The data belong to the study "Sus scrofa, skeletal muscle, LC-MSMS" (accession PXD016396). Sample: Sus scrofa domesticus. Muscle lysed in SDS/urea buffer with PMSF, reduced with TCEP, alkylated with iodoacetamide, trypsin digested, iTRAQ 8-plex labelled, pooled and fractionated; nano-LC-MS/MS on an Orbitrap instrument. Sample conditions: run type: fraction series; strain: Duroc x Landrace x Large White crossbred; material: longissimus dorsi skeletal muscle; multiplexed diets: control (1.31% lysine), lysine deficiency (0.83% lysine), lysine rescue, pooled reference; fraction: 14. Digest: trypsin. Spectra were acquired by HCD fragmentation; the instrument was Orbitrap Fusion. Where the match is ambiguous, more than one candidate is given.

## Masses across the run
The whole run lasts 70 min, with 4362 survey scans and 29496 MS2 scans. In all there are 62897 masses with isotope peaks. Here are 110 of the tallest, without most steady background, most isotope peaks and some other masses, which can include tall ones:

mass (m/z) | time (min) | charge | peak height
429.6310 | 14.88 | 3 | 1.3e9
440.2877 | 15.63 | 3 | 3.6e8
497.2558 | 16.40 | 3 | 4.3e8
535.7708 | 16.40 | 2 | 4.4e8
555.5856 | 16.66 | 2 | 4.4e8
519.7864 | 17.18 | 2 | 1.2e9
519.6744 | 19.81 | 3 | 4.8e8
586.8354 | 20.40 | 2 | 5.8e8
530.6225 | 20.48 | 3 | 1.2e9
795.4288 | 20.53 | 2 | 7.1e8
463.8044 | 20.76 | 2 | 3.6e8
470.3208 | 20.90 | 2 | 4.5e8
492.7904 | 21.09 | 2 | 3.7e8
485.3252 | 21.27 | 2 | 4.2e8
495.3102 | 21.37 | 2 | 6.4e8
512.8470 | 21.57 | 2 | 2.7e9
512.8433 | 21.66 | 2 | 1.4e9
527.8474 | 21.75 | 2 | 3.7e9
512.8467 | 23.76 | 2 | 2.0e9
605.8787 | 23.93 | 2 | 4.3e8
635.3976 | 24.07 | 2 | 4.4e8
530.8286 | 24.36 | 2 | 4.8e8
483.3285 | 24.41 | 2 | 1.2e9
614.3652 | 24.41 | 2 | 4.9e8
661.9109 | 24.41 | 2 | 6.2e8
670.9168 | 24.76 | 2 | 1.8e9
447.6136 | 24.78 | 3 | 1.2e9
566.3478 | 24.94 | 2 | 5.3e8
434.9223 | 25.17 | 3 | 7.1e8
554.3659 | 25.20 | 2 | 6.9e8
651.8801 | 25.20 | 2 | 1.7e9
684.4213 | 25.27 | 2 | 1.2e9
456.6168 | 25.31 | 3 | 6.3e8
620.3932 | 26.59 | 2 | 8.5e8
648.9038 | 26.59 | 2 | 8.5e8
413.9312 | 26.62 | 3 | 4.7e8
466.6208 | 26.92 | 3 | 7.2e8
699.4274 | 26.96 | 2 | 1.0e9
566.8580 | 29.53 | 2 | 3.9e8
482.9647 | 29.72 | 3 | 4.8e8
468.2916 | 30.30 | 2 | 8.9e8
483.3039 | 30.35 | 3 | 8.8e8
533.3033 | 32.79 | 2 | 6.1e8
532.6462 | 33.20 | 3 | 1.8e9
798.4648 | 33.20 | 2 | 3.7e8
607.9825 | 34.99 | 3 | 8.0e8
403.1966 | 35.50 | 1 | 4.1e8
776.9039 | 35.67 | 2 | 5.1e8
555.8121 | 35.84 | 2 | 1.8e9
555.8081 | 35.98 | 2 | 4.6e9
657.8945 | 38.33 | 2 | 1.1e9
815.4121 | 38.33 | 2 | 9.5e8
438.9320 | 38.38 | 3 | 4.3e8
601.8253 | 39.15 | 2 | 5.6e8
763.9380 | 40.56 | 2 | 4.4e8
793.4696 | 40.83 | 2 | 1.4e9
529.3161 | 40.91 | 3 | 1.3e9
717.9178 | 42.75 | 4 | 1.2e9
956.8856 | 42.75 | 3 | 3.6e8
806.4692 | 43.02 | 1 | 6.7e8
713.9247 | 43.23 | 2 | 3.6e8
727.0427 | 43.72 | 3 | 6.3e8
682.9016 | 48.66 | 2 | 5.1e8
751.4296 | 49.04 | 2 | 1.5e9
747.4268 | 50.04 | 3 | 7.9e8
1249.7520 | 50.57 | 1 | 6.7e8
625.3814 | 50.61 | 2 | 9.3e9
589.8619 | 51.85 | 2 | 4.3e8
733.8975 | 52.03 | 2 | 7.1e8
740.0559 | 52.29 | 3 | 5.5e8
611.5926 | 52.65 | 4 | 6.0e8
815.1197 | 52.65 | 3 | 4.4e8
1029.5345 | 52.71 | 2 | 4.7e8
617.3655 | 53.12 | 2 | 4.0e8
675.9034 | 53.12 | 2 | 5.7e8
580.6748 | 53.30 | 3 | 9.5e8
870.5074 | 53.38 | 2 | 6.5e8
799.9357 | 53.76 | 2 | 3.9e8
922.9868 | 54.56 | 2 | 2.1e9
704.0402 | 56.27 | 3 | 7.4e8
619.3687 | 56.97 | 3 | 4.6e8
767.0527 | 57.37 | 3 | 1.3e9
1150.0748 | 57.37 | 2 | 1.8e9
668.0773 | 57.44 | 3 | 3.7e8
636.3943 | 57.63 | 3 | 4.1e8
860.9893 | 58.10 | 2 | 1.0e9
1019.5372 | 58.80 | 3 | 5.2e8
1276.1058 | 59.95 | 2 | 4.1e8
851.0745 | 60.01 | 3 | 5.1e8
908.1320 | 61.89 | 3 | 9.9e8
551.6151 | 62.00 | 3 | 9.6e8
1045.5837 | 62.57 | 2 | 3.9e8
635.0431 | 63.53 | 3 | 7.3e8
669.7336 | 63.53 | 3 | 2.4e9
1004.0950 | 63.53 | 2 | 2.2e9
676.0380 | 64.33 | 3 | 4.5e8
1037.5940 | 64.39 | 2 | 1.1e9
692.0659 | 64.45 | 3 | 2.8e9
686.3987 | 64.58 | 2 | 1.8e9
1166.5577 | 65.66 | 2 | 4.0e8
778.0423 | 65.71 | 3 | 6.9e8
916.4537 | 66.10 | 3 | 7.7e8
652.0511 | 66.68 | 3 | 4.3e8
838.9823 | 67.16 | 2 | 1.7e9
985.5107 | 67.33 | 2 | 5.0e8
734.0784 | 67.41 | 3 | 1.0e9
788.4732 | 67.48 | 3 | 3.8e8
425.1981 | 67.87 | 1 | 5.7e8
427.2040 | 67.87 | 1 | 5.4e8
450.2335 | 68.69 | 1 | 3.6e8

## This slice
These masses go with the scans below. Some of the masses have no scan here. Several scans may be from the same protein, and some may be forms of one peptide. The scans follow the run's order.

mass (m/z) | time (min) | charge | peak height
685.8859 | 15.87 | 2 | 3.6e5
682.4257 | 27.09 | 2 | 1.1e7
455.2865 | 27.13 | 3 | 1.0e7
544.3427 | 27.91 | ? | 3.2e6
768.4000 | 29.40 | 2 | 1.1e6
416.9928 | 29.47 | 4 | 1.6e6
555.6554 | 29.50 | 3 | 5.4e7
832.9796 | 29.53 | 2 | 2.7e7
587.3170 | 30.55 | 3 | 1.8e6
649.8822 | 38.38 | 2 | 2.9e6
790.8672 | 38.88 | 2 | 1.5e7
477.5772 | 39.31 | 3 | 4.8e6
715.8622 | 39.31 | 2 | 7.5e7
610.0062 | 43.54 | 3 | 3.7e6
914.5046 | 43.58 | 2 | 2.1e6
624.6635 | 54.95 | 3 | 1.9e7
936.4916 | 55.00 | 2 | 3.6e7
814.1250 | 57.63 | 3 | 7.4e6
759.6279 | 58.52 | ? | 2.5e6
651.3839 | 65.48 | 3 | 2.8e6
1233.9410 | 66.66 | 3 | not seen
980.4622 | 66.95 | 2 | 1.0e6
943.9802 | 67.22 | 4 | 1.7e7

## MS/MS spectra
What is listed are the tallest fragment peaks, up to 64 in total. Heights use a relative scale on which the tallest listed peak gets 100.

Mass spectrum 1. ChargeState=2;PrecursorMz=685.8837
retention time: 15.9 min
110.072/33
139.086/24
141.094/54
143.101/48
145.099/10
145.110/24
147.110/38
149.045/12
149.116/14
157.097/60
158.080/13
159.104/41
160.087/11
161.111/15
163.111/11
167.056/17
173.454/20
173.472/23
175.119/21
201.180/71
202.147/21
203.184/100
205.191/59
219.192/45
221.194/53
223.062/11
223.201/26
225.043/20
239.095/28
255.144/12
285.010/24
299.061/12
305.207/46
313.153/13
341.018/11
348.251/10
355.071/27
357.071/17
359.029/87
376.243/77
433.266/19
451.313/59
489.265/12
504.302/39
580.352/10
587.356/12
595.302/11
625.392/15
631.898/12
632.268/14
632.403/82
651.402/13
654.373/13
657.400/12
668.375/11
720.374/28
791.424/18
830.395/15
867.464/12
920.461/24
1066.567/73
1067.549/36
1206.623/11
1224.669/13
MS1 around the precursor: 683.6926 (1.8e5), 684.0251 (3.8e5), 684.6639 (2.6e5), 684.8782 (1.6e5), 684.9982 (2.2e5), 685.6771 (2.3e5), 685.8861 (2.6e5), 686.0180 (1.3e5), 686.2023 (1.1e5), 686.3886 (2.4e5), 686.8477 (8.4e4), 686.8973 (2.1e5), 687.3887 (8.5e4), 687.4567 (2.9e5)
Ion assignments: 451.313 y1+ +K(+304.21), 580.352 y2+ +E, 651.402 y3+ +A, 867.464 y5+ +SE, 376.243 b1+ +(+304.21)-A, 504.302 b2+ +Q, 720.374 b4+ +SE, 791.424 b5+ +A, 920.461 b6+ +E, 489.265 y6-H2O++, 348.251 a1+, 305.207 cleaved tag
Best candidate: (+304.21)-AQSEAEK(+304.21)
Match probability: 0.95
Next best: nothing close

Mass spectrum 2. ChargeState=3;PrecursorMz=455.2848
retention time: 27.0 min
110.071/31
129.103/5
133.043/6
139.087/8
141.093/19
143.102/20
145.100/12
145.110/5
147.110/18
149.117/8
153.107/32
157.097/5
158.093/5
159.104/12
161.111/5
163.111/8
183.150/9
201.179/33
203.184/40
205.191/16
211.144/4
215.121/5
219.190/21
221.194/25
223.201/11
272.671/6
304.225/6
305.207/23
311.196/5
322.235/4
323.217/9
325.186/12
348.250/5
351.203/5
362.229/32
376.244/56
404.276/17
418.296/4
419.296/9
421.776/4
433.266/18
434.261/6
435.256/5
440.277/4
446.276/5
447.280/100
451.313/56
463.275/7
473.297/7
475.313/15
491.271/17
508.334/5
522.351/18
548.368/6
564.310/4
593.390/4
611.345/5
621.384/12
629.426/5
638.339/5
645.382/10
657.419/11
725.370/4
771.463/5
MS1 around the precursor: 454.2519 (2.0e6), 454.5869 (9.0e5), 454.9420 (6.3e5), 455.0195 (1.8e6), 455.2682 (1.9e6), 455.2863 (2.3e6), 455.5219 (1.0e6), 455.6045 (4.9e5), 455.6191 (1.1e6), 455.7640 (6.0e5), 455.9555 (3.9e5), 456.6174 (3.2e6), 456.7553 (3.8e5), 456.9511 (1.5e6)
Ion assignments: 451.313 y1+ +K(+304.21), 522.351 y2+ +A, 593.390 y3+ +A, 376.244 b1+ +(+304.21)-A, 447.280 b2+ +A, 657.419 b4+ +PL, 771.463 b5+ +N, 348.250 a1+, 419.296 a2+, 629.426 a4+, 325.186 int PLN
Best candidate: (+304.21)-AAPLNAAK(+304.21)
Match probability: 0.99
Next best: nothing close

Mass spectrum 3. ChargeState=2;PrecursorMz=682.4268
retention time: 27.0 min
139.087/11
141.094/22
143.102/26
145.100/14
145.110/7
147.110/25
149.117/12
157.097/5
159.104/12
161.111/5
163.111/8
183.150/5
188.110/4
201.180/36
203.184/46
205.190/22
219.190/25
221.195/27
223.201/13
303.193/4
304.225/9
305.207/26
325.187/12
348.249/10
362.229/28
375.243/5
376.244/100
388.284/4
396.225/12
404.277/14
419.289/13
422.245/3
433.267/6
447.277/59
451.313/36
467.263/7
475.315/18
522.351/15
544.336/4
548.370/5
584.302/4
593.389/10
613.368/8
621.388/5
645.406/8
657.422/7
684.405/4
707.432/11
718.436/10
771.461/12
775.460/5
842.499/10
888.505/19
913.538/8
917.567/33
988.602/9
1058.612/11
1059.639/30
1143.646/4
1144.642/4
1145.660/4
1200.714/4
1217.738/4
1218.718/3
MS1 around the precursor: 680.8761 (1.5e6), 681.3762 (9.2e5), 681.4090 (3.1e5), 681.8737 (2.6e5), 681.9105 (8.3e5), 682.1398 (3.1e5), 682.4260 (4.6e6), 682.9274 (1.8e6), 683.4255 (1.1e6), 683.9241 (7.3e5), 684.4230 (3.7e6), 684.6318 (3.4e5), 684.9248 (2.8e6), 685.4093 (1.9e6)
Same neutral mass as scan 2, in a different charge state and at about the same time. The peaks in common include that scan's b1+, b4+, b5+, y1+, y2+ and y3+.
Ion assignments: 451.313 y1+ +K(+304.21), 522.351 y2+ +A, 593.389 y3+ +A, 707.432 y4+ +N, 917.567 y6+ +PL, 988.602 y7+ +A, 376.244 b1+ +(+304.21)-A, 544.336 b3+ +AP, 657.422 b4+ +L, 771.461 b5+ +N, 842.499 b6+ +A, 913.538 b7+ +A, 348.249 a1+, 419.289 a2+, 325.187 int PLN, 396.225 int APLN
Best candidate: (+304.21)-AAPLNAAK(+304.21)
Match probability: 0.99
Next best: nothing close

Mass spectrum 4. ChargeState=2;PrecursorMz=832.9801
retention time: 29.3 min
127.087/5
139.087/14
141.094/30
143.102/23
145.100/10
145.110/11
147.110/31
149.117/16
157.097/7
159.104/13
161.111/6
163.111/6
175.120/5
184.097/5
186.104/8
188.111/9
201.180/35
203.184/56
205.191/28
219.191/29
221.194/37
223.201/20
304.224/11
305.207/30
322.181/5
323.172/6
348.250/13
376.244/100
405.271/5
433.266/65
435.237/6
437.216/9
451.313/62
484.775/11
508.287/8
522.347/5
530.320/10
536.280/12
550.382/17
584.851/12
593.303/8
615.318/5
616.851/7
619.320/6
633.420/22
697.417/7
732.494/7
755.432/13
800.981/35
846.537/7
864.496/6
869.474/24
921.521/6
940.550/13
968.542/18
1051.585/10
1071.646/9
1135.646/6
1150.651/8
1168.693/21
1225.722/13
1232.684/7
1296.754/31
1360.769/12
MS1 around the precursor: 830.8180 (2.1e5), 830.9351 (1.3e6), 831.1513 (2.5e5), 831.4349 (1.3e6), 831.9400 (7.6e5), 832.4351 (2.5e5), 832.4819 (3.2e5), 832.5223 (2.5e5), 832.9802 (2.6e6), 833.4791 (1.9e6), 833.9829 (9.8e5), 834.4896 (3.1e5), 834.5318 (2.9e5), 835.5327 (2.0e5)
Ion assignments: 451.313 y1+ +K(+304.21), 550.382 y2+ +V, 697.417 y3+ +M(+15.99), 1135.646 y7+, 1232.684 y8+ +P, 616.851 y8++, 376.244 b1+ +(+304.21)-A, 433.266 b2+ +G, 530.320 b3+ +P, 755.432 b5+ +PQ, 869.474 b6+ +N, 968.542 b7+ +V, 633.420 y3-CH4SO+, 1071.646 y7-CH4SO+, 1168.693 y8-CH4SO+, 584.851 y8-CH4SO++, 1150.651 b9-CH4SO+, 348.250 a1+, 405.271 a2+, 940.550 a7+, 800.981 precursor-CH4SO++, 536.280 int PPQNV
Best candidate: (+304.21)-AGPPQNVM(+15.99)VK(+304.21)
Match probability: 0.99
Next best: nothing close

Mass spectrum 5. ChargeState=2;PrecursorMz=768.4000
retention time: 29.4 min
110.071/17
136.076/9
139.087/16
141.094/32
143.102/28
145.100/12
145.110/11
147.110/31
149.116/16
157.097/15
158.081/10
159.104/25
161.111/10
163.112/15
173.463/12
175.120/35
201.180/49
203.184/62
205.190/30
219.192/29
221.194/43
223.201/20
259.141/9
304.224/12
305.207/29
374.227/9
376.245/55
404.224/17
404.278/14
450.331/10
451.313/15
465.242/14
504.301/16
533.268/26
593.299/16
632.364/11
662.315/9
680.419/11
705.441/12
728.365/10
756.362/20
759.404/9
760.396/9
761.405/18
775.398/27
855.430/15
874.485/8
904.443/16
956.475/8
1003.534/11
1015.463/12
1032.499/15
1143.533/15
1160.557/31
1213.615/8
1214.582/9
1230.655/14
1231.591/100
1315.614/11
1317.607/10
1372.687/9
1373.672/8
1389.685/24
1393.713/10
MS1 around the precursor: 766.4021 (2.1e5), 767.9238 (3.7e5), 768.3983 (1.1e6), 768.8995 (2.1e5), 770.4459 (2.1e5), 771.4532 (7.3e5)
Ion assignments: 175.120 y1+ +R, 404.224 y3+ +QT, 533.268 y4+ +E, 662.315 y5+ +E, 775.398 y6+ +L, 904.443 y7+ +E, 1032.499 y8+ +Q, 1160.557 y9+ +Q, 376.245 b1+ +(+304.21)-A, 504.301 b2+ +Q, 632.364 b3+ +Q, 761.405 b4+ +E, 874.485 b5+ +L, 1003.534 b6+ +E, 259.141 y2-NH3+, 1015.463 y8-NH3+, 1143.533 y9-NH3+, 759.404 precursor-H2O++
Best candidate: (+304.21)-AQQELEEQTR
Match probability: 0.99
Next best: nothing close

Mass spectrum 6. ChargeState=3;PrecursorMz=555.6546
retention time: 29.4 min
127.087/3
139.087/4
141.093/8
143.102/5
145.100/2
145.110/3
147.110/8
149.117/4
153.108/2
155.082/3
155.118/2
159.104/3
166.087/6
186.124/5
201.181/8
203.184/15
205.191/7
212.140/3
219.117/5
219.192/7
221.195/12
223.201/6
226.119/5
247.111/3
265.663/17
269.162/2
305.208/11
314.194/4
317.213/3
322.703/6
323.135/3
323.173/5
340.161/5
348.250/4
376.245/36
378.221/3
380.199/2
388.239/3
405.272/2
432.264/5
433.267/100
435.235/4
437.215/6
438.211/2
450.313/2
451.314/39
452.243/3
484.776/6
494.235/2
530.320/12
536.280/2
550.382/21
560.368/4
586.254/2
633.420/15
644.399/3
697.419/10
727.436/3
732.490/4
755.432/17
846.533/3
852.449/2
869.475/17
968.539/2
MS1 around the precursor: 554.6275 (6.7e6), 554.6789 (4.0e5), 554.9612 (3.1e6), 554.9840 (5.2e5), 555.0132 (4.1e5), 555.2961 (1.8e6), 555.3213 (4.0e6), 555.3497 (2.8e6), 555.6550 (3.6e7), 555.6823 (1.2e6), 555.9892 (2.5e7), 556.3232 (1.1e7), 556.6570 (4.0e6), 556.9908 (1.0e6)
Same neutral mass as scan 4, in a different charge state and at about the same time. Recurring here: scan 4's b2+, b3+, b5+, b6+, b7+, y1+, y2+ and y3+.
Ion assignments: 451.314 y1+ +K(+304.21), 550.382 y2+ +V, 697.419 y3+ +M(+15.99), 376.245 b1+ +(+304.21)-A, 433.267 b2+ +G, 530.320 b3+ +P, 755.432 b5+ +PQ, 869.475 b6+ +N, 968.539 b7+ +V, 633.420 y3-CH4SO+, 732.490 y4-CH4SO+, 846.533 y5-CH4SO+, 852.449 b6-NH3+, 348.250 a1+, 405.272 a2+, 727.436 a5+, 127.087 int GP-CO, 155.082 int GP, 219.117 int VM(+15.99)-CO, 226.119 int PQ, 247.111 int VM(+15.99), 340.161 int PQN, 536.280 int PPQNV, 305.208 cleaved tag
Best candidate: (+304.21)-AGPPQNVM(+15.99)VK(+304.21)
Match probability: 0.99
Next best: nothing close

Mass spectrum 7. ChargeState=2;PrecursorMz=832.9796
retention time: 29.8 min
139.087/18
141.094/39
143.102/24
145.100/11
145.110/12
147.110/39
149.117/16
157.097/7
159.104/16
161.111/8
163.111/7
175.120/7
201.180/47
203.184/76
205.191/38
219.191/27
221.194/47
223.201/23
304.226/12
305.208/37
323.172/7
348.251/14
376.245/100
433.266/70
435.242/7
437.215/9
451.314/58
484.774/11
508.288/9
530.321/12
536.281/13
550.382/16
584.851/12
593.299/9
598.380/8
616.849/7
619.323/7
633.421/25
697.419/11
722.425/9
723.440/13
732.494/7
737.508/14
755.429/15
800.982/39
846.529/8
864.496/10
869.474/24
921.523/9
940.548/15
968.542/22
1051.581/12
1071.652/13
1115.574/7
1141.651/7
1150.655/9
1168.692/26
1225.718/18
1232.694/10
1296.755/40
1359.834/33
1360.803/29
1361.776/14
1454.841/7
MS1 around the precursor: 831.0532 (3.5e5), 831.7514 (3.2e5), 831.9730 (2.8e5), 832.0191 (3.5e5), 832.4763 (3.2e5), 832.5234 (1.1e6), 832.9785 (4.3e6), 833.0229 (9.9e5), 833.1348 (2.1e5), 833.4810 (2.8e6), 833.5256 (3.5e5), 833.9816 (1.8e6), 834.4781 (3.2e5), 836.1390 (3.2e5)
Same precursor as scan 4 and at about the same time. The peaks in common include scan 4's b5+, b6+, b7+, y1+, y2+, y3+, y8+ and y8++.
Ion assignments: 451.314 y1+ +K(+304.21), 550.382 y2+ +V, 697.419 y3+ +M(+15.99), 1232.694 y8+, 616.849 y8++, 376.245 b1+ +(+304.21)-A, 433.266 b2+ +G, 530.321 b3+ +P, 755.429 b5+ +PQ, 869.474 b6+ +N, 968.542 b7+ +V, 1115.574 b8+ +M(+15.99), 633.421 y3-CH4SO+, 846.529 y5-CH4SO+, 1168.692 y8-CH4SO+, 584.851 y8-CH4SO++, 1225.718 y9-CH4SO+, 1051.581 b8-CH4SO+, 348.251 a1+, 940.548 a7+, 800.982 precursor-CH4SO++, 323.172 int PPQ, 437.215 int PPQN, 536.281 int PPQNV
Best candidate: (+304.21)-AGPPQNVM(+15.99)VK(+304.21)
Match probability: 0.99
Next best: nothing close

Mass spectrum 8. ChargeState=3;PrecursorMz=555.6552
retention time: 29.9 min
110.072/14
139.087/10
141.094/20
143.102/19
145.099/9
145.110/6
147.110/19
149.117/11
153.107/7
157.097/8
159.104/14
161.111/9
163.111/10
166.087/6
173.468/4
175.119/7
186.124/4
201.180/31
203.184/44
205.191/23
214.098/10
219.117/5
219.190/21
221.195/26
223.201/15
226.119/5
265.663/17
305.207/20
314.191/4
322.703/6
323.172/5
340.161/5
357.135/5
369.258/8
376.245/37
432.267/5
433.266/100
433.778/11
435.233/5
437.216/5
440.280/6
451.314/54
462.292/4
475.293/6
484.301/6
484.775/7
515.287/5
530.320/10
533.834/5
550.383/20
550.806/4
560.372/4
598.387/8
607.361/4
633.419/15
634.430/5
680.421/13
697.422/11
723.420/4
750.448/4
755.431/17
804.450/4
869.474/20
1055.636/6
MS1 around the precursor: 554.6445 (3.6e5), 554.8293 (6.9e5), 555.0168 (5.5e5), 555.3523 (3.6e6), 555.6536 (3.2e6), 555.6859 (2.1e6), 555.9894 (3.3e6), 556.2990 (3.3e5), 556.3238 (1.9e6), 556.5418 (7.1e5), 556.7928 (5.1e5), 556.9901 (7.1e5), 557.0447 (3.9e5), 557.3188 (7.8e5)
The same neutral mass as scan 7, at another charge and at about the same time. Shared peaks include scan 7's b1+, b2+, b3+, b5+, b6+, y1+, y2+ and y3+.
Ion assignments: 451.314 y1+ +K(+304.21), 550.383 y2+ +V, 697.422 y3+ +M(+15.99), 376.245 b1+ +(+304.21)-A, 433.266 b2+ +G, 530.320 b3+ +P, 755.431 b5+ +PQ, 869.474 b6+ +N, 633.419 y3-CH4SO+, 340.161 int PQN
Best candidate: (+304.21)-AGPPQNVM(+15.99)VK(+304.21)
Match probability: 0.99
Next best: nothing close

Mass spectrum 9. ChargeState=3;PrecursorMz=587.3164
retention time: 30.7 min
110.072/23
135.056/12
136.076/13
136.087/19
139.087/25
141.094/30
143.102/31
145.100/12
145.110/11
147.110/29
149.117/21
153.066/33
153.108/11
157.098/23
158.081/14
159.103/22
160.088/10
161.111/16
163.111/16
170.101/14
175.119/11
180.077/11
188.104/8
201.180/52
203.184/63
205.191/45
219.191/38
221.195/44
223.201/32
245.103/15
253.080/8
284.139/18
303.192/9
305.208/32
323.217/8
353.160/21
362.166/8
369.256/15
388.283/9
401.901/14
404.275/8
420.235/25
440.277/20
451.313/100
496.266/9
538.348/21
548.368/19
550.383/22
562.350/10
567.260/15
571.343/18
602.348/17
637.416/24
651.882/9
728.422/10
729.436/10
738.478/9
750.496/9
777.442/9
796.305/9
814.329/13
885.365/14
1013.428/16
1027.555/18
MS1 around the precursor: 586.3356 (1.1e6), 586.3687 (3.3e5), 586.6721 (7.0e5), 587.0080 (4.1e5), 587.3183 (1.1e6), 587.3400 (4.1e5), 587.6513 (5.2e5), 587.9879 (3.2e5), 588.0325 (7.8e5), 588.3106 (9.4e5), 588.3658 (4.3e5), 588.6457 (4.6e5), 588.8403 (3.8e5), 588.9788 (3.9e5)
Ion assignments: no assignments
Best candidate: unidentified

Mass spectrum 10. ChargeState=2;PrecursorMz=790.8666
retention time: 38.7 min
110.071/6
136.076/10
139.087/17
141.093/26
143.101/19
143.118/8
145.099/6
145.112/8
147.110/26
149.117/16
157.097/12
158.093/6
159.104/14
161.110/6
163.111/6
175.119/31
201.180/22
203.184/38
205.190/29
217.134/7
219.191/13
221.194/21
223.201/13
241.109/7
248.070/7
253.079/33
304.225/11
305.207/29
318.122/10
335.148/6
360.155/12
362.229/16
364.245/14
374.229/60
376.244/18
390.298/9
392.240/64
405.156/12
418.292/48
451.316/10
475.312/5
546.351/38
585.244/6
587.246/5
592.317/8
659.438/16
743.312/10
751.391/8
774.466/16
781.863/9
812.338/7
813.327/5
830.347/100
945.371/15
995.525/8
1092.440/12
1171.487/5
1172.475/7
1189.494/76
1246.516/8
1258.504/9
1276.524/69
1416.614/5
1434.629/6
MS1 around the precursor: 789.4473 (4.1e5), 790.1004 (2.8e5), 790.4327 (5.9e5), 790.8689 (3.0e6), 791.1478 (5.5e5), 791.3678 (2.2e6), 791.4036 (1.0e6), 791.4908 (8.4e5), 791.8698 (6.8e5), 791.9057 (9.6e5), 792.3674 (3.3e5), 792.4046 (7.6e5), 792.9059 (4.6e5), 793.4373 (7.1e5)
Ion assignments: 175.119 y1+ +R, 335.148 y2+ +C(+57.02), 585.244 y4+ +YS, 743.312 y6+ +GT, 830.347 y7+ +S, 945.371 y8+ +D, 1092.440 y9+ +F, 1189.494 y10+ +P, 392.240 b1+ +(+304.21)-S, 751.391 b4+ +PFD, 158.093 y1-NH3+, 318.122 y2-NH3+, 405.156 y3-NH3+, 812.338 y7-H2O+, 1171.487 y10-H2O+, 1172.475 y10-NH3+, 364.245 a1+, 781.863 precursor-H2O++, 360.155 int PFD, 136.076 Y immonium
Best candidate: (+304.21)-SPFDSGTYSC(+57.02)R
Match probability: 0.99
Next best: nothing close

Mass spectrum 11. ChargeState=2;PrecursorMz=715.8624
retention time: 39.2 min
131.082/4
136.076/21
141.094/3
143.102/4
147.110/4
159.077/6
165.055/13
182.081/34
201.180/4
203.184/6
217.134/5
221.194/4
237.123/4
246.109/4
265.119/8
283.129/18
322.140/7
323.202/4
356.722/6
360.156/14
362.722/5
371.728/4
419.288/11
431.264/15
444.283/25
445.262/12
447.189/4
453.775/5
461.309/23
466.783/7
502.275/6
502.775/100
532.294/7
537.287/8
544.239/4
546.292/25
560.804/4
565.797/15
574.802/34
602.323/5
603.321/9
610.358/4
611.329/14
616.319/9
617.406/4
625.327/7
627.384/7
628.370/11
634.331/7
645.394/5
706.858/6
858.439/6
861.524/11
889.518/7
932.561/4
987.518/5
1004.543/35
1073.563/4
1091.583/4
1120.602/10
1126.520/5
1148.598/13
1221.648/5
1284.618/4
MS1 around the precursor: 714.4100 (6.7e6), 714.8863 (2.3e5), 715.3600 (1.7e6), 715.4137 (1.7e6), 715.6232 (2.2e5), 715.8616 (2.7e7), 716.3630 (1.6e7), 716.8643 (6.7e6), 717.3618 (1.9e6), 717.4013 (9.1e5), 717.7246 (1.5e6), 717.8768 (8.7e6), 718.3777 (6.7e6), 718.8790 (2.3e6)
Ion assignments: 182.081 y1+ +Y, 283.129 y2+ +T, 461.309 b1+ +(+304.21)-R, 645.394 b3+ +PS, 889.518 b5+ +PF, 445.262 b5++, 1004.543 b6+ +D, 502.775 b6++, 1091.583 b7+ +S, 546.292 b7++, 1148.598 b8+ +G, 574.802 b8++, 625.327 b9++ +T, 265.119 y2-H2O+, 322.140 y3-H2O+, 627.384 b3-H2O+, 628.370 b3-NH3+, 987.518 b6-NH3+, 1073.563 b7-H2O+, 537.287 b7-H2O++, 565.797 b8-H2O++, 616.319 b9-H2O++, 617.406 a3+, 861.524 a5+, 1120.602 a8+, 706.858 precursor-H2O++, 131.082 int GT-CO, 159.077 int GT, 246.109 int SGT, 360.156 int PFD, 447.189 int SPFD, 544.239 int PSPFD, 136.076 Y immonium
Best candidate: (+304.21)-RPSPFDSGTY
Match probability: 0.99
Next best: nothing close

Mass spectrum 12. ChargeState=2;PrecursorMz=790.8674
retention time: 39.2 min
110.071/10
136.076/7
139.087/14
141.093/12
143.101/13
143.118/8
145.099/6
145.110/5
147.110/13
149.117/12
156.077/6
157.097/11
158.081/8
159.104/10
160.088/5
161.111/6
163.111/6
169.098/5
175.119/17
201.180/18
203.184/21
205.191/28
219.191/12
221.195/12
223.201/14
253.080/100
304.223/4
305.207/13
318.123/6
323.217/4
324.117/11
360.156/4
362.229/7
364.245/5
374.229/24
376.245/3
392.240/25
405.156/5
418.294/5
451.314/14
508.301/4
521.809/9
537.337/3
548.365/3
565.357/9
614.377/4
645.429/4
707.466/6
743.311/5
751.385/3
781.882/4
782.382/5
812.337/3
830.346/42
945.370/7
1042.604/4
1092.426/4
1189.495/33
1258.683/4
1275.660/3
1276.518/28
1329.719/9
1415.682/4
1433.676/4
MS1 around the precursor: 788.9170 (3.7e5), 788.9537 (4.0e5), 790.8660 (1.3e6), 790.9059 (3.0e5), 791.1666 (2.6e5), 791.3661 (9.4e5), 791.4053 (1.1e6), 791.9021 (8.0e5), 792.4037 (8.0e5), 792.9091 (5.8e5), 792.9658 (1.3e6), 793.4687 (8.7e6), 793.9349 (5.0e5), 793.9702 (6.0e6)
Same precursor as scan 10. The peaks in common include scan 10's b1+, b4+, y1+, y6+, y7+, y8+, y9+ and y10+.
Ion assignments: 175.119 y1+ +R, 743.311 y6+, 830.346 y7+ +S, 945.370 y8+ +D, 1092.426 y9+ +F, 1189.495 y10+ +P, 392.240 b1+ +(+304.21)-S, 751.385 b4+ +PFD, 318.123 y2-NH3+, 405.156 y3-NH3+, 812.337 y7-H2O+, 364.245 a1+, 360.156 int PFD, 136.076 Y immonium
Best candidate: (+304.21)-SPFDSGTYSC(+57.02)R
Match probability: 0.99
Next best: nothing close

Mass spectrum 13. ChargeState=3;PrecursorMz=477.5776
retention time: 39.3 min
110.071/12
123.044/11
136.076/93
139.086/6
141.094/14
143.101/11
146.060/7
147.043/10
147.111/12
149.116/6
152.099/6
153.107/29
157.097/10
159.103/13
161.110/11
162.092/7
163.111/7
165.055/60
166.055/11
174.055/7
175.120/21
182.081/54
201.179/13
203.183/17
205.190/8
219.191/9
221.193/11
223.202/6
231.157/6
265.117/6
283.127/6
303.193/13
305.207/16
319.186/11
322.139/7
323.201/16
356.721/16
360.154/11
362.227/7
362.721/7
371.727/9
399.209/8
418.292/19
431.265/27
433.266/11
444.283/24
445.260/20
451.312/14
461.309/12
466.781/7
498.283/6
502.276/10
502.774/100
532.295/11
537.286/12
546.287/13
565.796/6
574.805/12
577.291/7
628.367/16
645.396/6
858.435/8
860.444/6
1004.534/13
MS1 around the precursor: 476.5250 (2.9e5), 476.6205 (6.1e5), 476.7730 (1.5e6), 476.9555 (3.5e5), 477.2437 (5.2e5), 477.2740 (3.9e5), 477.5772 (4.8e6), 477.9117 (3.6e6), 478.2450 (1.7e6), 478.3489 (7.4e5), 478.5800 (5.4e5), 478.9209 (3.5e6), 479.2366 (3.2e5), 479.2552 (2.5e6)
Same neutral mass as scan 11, in a different charge state and at about the same time. Shared peaks include scan 11's b3+, b5++, b6+, b6++, b7++, b8++, y1+ and y2+.
Ion assignments: 182.081 y1+ +Y, 283.127 y2+ +T, 461.309 b1+ +(+304.21)-R, 231.157 b1++, 645.396 b3+ +PS, 323.201 b3++, 371.727 b4++ +P, 445.260 b5++ +F, 1004.534 b6+ +D, 502.774 b6++, 546.287 b7++ +S, 574.805 b8++ +G, 265.117 y2-H2O+, 322.139 y3-H2O+, 628.367 b3-NH3+, 362.721 b4-H2O++, 537.286 b7-H2O++, 565.796 b8-H2O++, 360.154 int PFD, 136.076 Y immonium
Best candidate: (+304.21)-RPSPFDSGTY
Match probability: 0.99
Next best: nothing close

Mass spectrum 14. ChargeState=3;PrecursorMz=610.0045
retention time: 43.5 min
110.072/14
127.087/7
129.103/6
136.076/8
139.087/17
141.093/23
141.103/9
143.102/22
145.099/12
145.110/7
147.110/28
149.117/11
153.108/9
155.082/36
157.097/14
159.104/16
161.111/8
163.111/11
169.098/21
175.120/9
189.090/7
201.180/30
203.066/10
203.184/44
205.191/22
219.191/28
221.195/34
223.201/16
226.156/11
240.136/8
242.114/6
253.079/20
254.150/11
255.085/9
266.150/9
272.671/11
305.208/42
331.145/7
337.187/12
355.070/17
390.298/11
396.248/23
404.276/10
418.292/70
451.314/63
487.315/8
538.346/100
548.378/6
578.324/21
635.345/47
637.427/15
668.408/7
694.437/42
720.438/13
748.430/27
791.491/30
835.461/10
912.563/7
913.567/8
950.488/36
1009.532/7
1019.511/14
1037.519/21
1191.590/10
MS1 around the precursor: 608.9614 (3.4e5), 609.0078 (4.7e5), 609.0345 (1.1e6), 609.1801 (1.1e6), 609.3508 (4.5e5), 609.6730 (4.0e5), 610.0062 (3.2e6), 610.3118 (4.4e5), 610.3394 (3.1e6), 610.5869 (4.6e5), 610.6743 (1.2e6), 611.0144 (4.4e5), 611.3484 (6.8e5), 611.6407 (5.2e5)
Ion assignments: 451.314 y1+ +K(+304.21), 538.346 y2+ +S, 694.437 y4+ +GV, 791.491 y5+ +P, 396.248 y5++, 418.292 b1+ +(+304.21)-I, 578.324 b2+ +C(+57.02), 635.345 b3+ +G, 748.430 b4+ +L, 835.461 b5+ +S, 950.488 b6+ +D, 1037.519 b7+ +S, 1191.590 b9+ +PG, 1019.511 b7-H2O+, 390.298 a1+, 720.438 a4+, 127.087 int PG-CO, 129.103 int GV-CO, 155.082 int PG, 157.097 int GV, 203.066 int SD, 242.114 int SPG, 254.150 int PGV
Best candidate: (+304.21)-IC(+57.02)GLSDSPGVSK(+304.21)
Match probability: 0.99
Next best: nothing close

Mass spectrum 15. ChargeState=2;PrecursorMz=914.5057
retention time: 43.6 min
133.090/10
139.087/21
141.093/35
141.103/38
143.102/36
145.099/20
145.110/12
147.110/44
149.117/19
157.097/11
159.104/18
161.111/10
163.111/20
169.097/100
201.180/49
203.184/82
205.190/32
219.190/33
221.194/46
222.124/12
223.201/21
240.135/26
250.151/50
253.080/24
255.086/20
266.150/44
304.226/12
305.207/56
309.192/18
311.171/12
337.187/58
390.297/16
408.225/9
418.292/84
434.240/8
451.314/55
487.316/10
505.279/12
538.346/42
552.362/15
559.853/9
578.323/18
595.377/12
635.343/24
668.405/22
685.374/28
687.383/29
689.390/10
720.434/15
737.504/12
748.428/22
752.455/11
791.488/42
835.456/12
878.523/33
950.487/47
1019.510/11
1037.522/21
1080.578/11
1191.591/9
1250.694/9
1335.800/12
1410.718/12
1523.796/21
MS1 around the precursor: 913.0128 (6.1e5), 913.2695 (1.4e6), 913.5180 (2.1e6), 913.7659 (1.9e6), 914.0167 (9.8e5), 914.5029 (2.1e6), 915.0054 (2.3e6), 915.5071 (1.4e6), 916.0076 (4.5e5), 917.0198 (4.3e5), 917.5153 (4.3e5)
The same neutral mass as scan 14, at another charge and at about the same time. Recurring here: scan 14's b4+, b5+, b6+, b7+, b9+, y1+, y2+ and y5+.
Ion assignments: 451.314 y1+ +K(+304.21), 538.346 y2+ +S, 791.488 y5+ +PGV, 878.523 y6+ +S, 1080.578 y8+ +SD, 1250.694 y10+ +GL, 1410.718 y11+ +C(+57.02), 418.292 b1+ +(+304.21)-I, 578.323 b2+ +C(+57.02), 635.343 b3+ +G, 748.428 b4+ +L, 835.456 b5+ +S, 950.487 b6+ +D, 1037.522 b7+ +S, 1191.591 b9+ +PG, 1019.510 b7-H2O+, 390.297 a1+, 720.434 a4+
Best candidate: (+304.21)-IC(+57.02)GLSDSPGVSK(+304.21)
Match probability: 0.99
Next best: nothing close

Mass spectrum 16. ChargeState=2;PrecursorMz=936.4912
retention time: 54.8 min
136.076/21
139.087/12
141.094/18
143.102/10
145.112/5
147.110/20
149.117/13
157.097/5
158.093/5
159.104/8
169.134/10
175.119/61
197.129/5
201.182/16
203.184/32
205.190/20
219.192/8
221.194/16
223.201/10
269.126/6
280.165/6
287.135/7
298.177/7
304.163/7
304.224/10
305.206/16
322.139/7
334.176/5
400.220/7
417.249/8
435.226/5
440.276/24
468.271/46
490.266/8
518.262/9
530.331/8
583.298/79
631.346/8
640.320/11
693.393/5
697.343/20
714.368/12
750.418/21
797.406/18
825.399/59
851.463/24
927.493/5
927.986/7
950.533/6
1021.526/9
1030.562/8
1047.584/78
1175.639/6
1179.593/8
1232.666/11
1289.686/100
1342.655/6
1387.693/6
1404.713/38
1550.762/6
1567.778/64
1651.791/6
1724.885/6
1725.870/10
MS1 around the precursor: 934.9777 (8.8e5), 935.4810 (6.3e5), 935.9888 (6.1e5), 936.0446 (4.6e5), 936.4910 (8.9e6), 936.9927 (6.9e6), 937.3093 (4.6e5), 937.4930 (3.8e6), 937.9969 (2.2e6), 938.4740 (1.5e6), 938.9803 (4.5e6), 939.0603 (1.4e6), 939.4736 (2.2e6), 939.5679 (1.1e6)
Ion assignments: 175.119 y1+ +R, 304.163 y2+ +E, 417.249 y3+ +L, 530.331 y4+ +L, 693.393 y5+ +Y, 750.418 y6+ +G, 851.463 y7+ +T, 950.533 y8+ +V, 1047.584 y9+ +P, 1175.639 y10+ +Q, 1232.666 y11+ +G, 1289.686 y12+ +G, 1404.713 y13+ +D, 468.271 b1+ +(+304.21)-Y, 583.298 b2+ +D, 640.320 b3+ +G, 697.343 b4+ +G, 825.399 b5+ +Q, 1021.526 b7+ +PV, 1179.593 b9+ +TG, 1342.655 b10+ +Y, 158.093 y1-NH3+, 287.135 y2-NH3+, 400.220 y3-NH3+, 1030.562 y9-NH3+, 1387.693 y13-NH3+, 440.276 a1+, 797.406 a5+, 927.493 precursor-H2O++, 927.986 precursor-NH3++, 169.134 int PV-CO, 197.129 int PV, 280.165 int PVT-H2O, 298.177 int PVT, 322.139 int TGY, 334.176 int GYL, 435.226 int TGYL, 518.262 int PVTGY, 631.346 int PVTGYL, 136.076 Y immonium
Best candidate: (+304.21)-YDGGQPVTGYLLER
Match probability: 0.99
Next best: nothing close

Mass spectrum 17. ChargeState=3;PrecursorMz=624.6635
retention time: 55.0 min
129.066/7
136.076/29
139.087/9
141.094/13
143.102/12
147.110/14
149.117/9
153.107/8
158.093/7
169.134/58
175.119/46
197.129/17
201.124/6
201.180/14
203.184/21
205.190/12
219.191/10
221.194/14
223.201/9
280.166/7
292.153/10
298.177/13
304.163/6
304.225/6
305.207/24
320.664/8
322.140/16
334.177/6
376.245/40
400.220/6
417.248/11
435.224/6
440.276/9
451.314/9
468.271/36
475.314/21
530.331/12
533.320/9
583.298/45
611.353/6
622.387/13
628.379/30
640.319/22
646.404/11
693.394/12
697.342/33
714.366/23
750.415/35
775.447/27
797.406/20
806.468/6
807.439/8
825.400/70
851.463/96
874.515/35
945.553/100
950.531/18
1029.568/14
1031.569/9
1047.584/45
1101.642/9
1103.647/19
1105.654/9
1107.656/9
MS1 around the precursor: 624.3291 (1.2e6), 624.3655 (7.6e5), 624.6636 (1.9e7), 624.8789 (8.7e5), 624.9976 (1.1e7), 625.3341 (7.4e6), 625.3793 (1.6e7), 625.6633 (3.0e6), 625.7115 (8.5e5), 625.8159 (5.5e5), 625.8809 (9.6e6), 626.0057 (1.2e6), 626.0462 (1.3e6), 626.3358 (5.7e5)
Same neutral mass as scan 16, in a different charge state and at about the same time. Recurring here: scan 16's y2+, y3+, y4+, y5+, y6+, y7+, y8+ and y9+.
Ion assignments: 175.119 y1+ +R, 304.163 y2+ +E, 417.248 y3+ +L, 530.331 y4+ +L, 693.394 y5+ +Y, 750.415 y6+ +G, 851.463 y7+ +T, 950.531 y8+ +V, 1047.584 y9+ +P, 468.271 b1+ +(+304.21)-Y, 583.298 b2+ +D, 640.319 b3+ +G, 697.342 b4+ +G, 825.400 b5+ +Q, 158.093 y1-NH3+, 400.220 y3-NH3+, 1029.568 y9-H2O+, 440.276 a1+, 797.406 a5+, 169.134 int PV-CO, 197.129 int PV, 201.124 int VT, 280.166 int PVT-H2O, 298.177 int PVT, 322.140 int TGY, 334.177 int GYL, 435.224 int TGYL, 136.076 Y immonium
Best candidate: (+304.21)-YDGGQPVTGYLLER
Match probability: 0.99
Next best: nothing close

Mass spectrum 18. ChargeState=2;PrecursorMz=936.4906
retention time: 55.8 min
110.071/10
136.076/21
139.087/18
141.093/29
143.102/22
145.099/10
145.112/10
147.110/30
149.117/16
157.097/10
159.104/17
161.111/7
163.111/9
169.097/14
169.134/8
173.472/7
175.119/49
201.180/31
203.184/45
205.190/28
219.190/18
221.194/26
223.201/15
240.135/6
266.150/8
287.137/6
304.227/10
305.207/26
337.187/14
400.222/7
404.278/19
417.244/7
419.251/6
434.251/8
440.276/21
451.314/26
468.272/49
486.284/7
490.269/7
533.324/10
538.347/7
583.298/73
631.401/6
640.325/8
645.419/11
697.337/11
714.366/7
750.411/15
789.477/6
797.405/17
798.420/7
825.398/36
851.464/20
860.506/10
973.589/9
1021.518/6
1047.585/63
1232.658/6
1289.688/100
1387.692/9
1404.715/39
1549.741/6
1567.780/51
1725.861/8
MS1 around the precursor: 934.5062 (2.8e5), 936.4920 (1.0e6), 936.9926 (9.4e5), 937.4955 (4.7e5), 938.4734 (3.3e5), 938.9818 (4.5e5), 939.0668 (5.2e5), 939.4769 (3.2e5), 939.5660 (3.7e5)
The same precursor as scan 16. Recurring here: scan 16's y1+, y3+, y6+, y7+, y9+, y11+, y12+ and y13+.
Ion assignments: 175.119 y1+ +R, 417.244 y3+ +LE, 750.411 y6+ +GYL, 851.464 y7+ +T, 1047.585 y9+ +PV, 1232.658 y11+ +GQ, 1289.688 y12+ +G, 1404.715 y13+ +D, 468.272 b1+ +(+304.21)-Y, 583.298 b2+ +D, 640.325 b3+ +G, 697.337 b4+ +G, 825.398 b5+ +Q, 1021.518 b7+ +PV, 287.137 y2-NH3+, 400.222 y3-NH3+, 1387.692 y13-NH3+, 440.276 a1+, 797.405 a5+, 136.076 Y immonium
Best candidate: (+304.21)-YDGGQPVTGYLLER
Match probability: 0.99
Next best: nothing close

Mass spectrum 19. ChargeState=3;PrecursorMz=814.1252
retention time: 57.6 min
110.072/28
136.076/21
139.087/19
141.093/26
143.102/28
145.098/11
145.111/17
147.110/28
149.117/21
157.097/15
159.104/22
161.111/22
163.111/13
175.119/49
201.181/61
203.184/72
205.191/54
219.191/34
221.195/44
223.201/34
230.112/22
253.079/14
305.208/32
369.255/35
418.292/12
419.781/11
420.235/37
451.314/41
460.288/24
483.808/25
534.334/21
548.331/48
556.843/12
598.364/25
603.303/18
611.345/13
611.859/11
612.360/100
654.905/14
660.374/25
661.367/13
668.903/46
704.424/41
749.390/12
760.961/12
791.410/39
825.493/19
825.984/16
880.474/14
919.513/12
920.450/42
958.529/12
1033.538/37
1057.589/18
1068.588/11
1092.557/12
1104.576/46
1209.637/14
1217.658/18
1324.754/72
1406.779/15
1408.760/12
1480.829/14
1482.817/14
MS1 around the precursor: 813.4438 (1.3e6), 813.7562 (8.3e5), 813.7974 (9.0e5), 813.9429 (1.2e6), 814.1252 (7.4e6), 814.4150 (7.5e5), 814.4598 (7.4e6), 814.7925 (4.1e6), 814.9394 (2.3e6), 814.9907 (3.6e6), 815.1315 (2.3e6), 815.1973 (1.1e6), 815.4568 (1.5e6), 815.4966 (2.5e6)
Ion assignments: 175.119 y1+ +R, 460.288 y4+ +LTA, 660.374 y6+ +AE, 791.410 y7+ +M, 920.450 y8+ +E, 1033.538 y9+ +L, 1104.576 y10+ +A, 1217.658 y11+ +L, 369.255 b1++ +(+304.21)-K(+304.21), 419.781 b2++ +T, 483.808 b3++ +Q, 548.331 b4++ +E, 612.360 b5++ +Q, 668.903 b6++ +L, 704.424 b7++ +A, 760.961 b8++ +L, 825.493 b9++ +E
Best candidate: (+304.21)-K(+304.21)TQEQLALEMAELTAR
Match probability: 0.99
Next best: nothing close

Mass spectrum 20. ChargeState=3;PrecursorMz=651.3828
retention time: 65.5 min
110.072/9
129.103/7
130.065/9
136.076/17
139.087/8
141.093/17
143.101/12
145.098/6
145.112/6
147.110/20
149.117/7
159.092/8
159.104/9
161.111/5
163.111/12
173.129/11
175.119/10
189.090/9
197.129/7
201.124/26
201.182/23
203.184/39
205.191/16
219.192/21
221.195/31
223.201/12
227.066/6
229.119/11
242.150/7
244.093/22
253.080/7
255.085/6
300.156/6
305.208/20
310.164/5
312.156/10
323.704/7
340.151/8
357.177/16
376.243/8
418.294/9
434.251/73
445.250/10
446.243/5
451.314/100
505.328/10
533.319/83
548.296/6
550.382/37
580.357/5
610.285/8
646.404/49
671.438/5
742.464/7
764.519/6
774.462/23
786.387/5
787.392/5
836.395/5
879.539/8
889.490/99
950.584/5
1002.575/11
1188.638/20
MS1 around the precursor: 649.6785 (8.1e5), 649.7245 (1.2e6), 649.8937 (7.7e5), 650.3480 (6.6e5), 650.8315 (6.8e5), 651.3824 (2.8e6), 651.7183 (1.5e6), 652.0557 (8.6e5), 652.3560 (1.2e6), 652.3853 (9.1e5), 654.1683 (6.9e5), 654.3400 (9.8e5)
Ion assignments: 451.314 y1+ +K(+304.21), 550.382 y2+ +V, 764.519 y4+ +LT, 879.539 y5+ +D, 950.584 y6+ +A, 434.251 b1+ +(+304.21)-E, 533.319 b2+ +V, 646.404 b3+ +L, 774.462 b4+ +Q, 889.490 b5+ +D, 1002.575 b6+ +I, 1188.638 b8+ +AD, 505.328 a2+, 173.129 int TV-CO, 201.124 int TV, 229.119 int DI, 242.150 int LQ, 244.093 int QD, 300.156 int DIA, 357.177 int LQD
Best candidate: (+304.21)-EVLQDIADLTVK(+304.21)
Match probability: 0.99
Next best: nothing close

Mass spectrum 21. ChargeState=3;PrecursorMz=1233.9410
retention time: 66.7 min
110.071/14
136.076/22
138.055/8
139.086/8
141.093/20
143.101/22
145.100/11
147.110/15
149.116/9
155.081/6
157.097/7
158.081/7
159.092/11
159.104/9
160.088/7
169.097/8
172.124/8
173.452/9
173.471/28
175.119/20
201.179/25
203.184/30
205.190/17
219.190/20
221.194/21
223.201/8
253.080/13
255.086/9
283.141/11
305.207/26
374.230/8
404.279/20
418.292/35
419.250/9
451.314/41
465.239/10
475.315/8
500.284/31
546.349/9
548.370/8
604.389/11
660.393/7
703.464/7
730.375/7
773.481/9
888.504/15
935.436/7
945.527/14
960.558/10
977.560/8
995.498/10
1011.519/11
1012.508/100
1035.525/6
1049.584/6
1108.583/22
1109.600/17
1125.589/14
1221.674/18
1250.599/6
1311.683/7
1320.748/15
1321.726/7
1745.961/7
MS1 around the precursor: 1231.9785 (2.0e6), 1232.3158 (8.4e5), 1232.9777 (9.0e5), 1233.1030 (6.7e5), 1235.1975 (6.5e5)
Ion assignments: 175.119 y1+ +R, 500.284 y4+ +PVE, 730.375 y6+ +TE, 1012.508 y9+ +PAN, 1125.589 y10+ +I, 1311.683 y11+ +W, 418.292 b1+ +(+304.21)-I, 475.315 b2+ +G, 546.349 b3+ +A, 660.393 b5+ +GG, 773.481 b6+ +I, 888.504 b7+ +D, 945.527 b8+ +G, 1108.583 b9+ +Y, 1221.674 b10+ +L, 1320.748 b11+ +V, 995.498 y9-NH3+, 283.141 int PAN, 136.076 Y immonium, 159.092 W immonium
Best candidate: (+304.21)-IGAGGIDGYLVEYC(+57.02)VEGSDEWIPANTEPVER
Match probability: 0.90
Next best: nothing close

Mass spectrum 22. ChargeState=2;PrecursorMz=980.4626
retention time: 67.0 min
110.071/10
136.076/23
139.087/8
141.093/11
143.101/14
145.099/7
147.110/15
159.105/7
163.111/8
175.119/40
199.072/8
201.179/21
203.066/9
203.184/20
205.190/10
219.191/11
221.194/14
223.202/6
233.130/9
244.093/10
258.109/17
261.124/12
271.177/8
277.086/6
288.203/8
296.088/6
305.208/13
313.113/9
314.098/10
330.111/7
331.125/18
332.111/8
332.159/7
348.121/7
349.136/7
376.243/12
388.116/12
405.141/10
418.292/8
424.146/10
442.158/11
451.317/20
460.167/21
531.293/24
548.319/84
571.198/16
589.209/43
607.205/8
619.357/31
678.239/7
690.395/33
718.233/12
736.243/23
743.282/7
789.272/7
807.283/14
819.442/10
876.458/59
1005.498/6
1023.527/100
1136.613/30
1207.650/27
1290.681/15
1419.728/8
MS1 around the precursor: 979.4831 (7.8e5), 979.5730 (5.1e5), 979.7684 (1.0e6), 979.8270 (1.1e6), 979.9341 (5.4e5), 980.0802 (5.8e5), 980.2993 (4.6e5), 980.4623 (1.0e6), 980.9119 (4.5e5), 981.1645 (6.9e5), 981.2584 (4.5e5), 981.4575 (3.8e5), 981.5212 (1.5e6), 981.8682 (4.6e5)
Ion assignments: no assignments
Best candidate: unidentified

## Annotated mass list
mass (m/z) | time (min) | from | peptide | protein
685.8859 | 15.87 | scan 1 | (+304.21)-AQSEAEK(+304.21) | MSN
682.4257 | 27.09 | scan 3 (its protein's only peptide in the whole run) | (+304.21)-AAPLNAAK(+304.21) | VAPA (rests on one peptide)
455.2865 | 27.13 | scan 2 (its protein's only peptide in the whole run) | (+304.21)-AAPLNAAK(+304.21) | VAPA (rests on one peptide)
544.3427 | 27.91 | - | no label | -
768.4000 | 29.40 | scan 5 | (+304.21)-AQQELEEQTR | MSN
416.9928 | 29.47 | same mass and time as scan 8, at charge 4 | (+304.21)-AGPPQNVM(+15.99)VK(+304.21) | MYBPC2
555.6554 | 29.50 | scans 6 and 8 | (+304.21)-AGPPQNVM(+15.99)VK(+304.21) | MYBPC2
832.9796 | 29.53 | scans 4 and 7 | (+304.21)-AGPPQNVM(+15.99)VK(+304.21) | MYBPC2
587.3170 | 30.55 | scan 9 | no label | -
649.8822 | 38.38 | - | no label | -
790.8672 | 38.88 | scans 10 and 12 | (+304.21)-SPFDSGTYSC(+57.02)R | MYBPC2
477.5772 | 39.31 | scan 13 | (+304.21)-RPSPFDSGTY | MYBPC2
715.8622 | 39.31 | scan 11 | (+304.21)-RPSPFDSGTY | MYBPC2
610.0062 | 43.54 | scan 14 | (+304.21)-IC(+57.02)GLSDSPGVSK(+304.21) | MYBPC2
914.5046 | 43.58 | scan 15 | (+304.21)-IC(+57.02)GLSDSPGVSK(+304.21) | MYBPC2
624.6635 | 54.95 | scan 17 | (+304.21)-YDGGQPVTGYLLER | MYBPC2
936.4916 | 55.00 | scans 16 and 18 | (+304.21)-YDGGQPVTGYLLER | MYBPC2
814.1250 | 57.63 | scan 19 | (+304.21)-K(+304.21)TQEQLALEMAELTAR | MSN
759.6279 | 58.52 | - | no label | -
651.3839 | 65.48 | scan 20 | (+304.21)-EVLQDIADLTVK(+304.21) | MYBPC2
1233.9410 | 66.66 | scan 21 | (+304.21)-IGAGGIDGYLVEYC(+57.02)VEGSDEWIPANTEPVER | MYBPC2
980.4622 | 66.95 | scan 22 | no label | -
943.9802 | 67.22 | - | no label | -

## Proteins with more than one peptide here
- Scans 1, 5 and 19: 3 peptides of Moesin (MSN, P26042). These scans cover residues 361-370, 382-388 and 412-427 of its 577 residues.
- Scans 4, 6, 7, 8, 10, 11, 12, 13, 14, 15, 16, 17, 18, 20 and 21: 7 peptides of Myosin-binding protein C, fast-type (MYBPC2, A0A5G2QJC1). These scans cover residues 540-551, 764-777, 863-893, 1033-1042, 1111-1122 and 1209-1221 of its 1290 residues.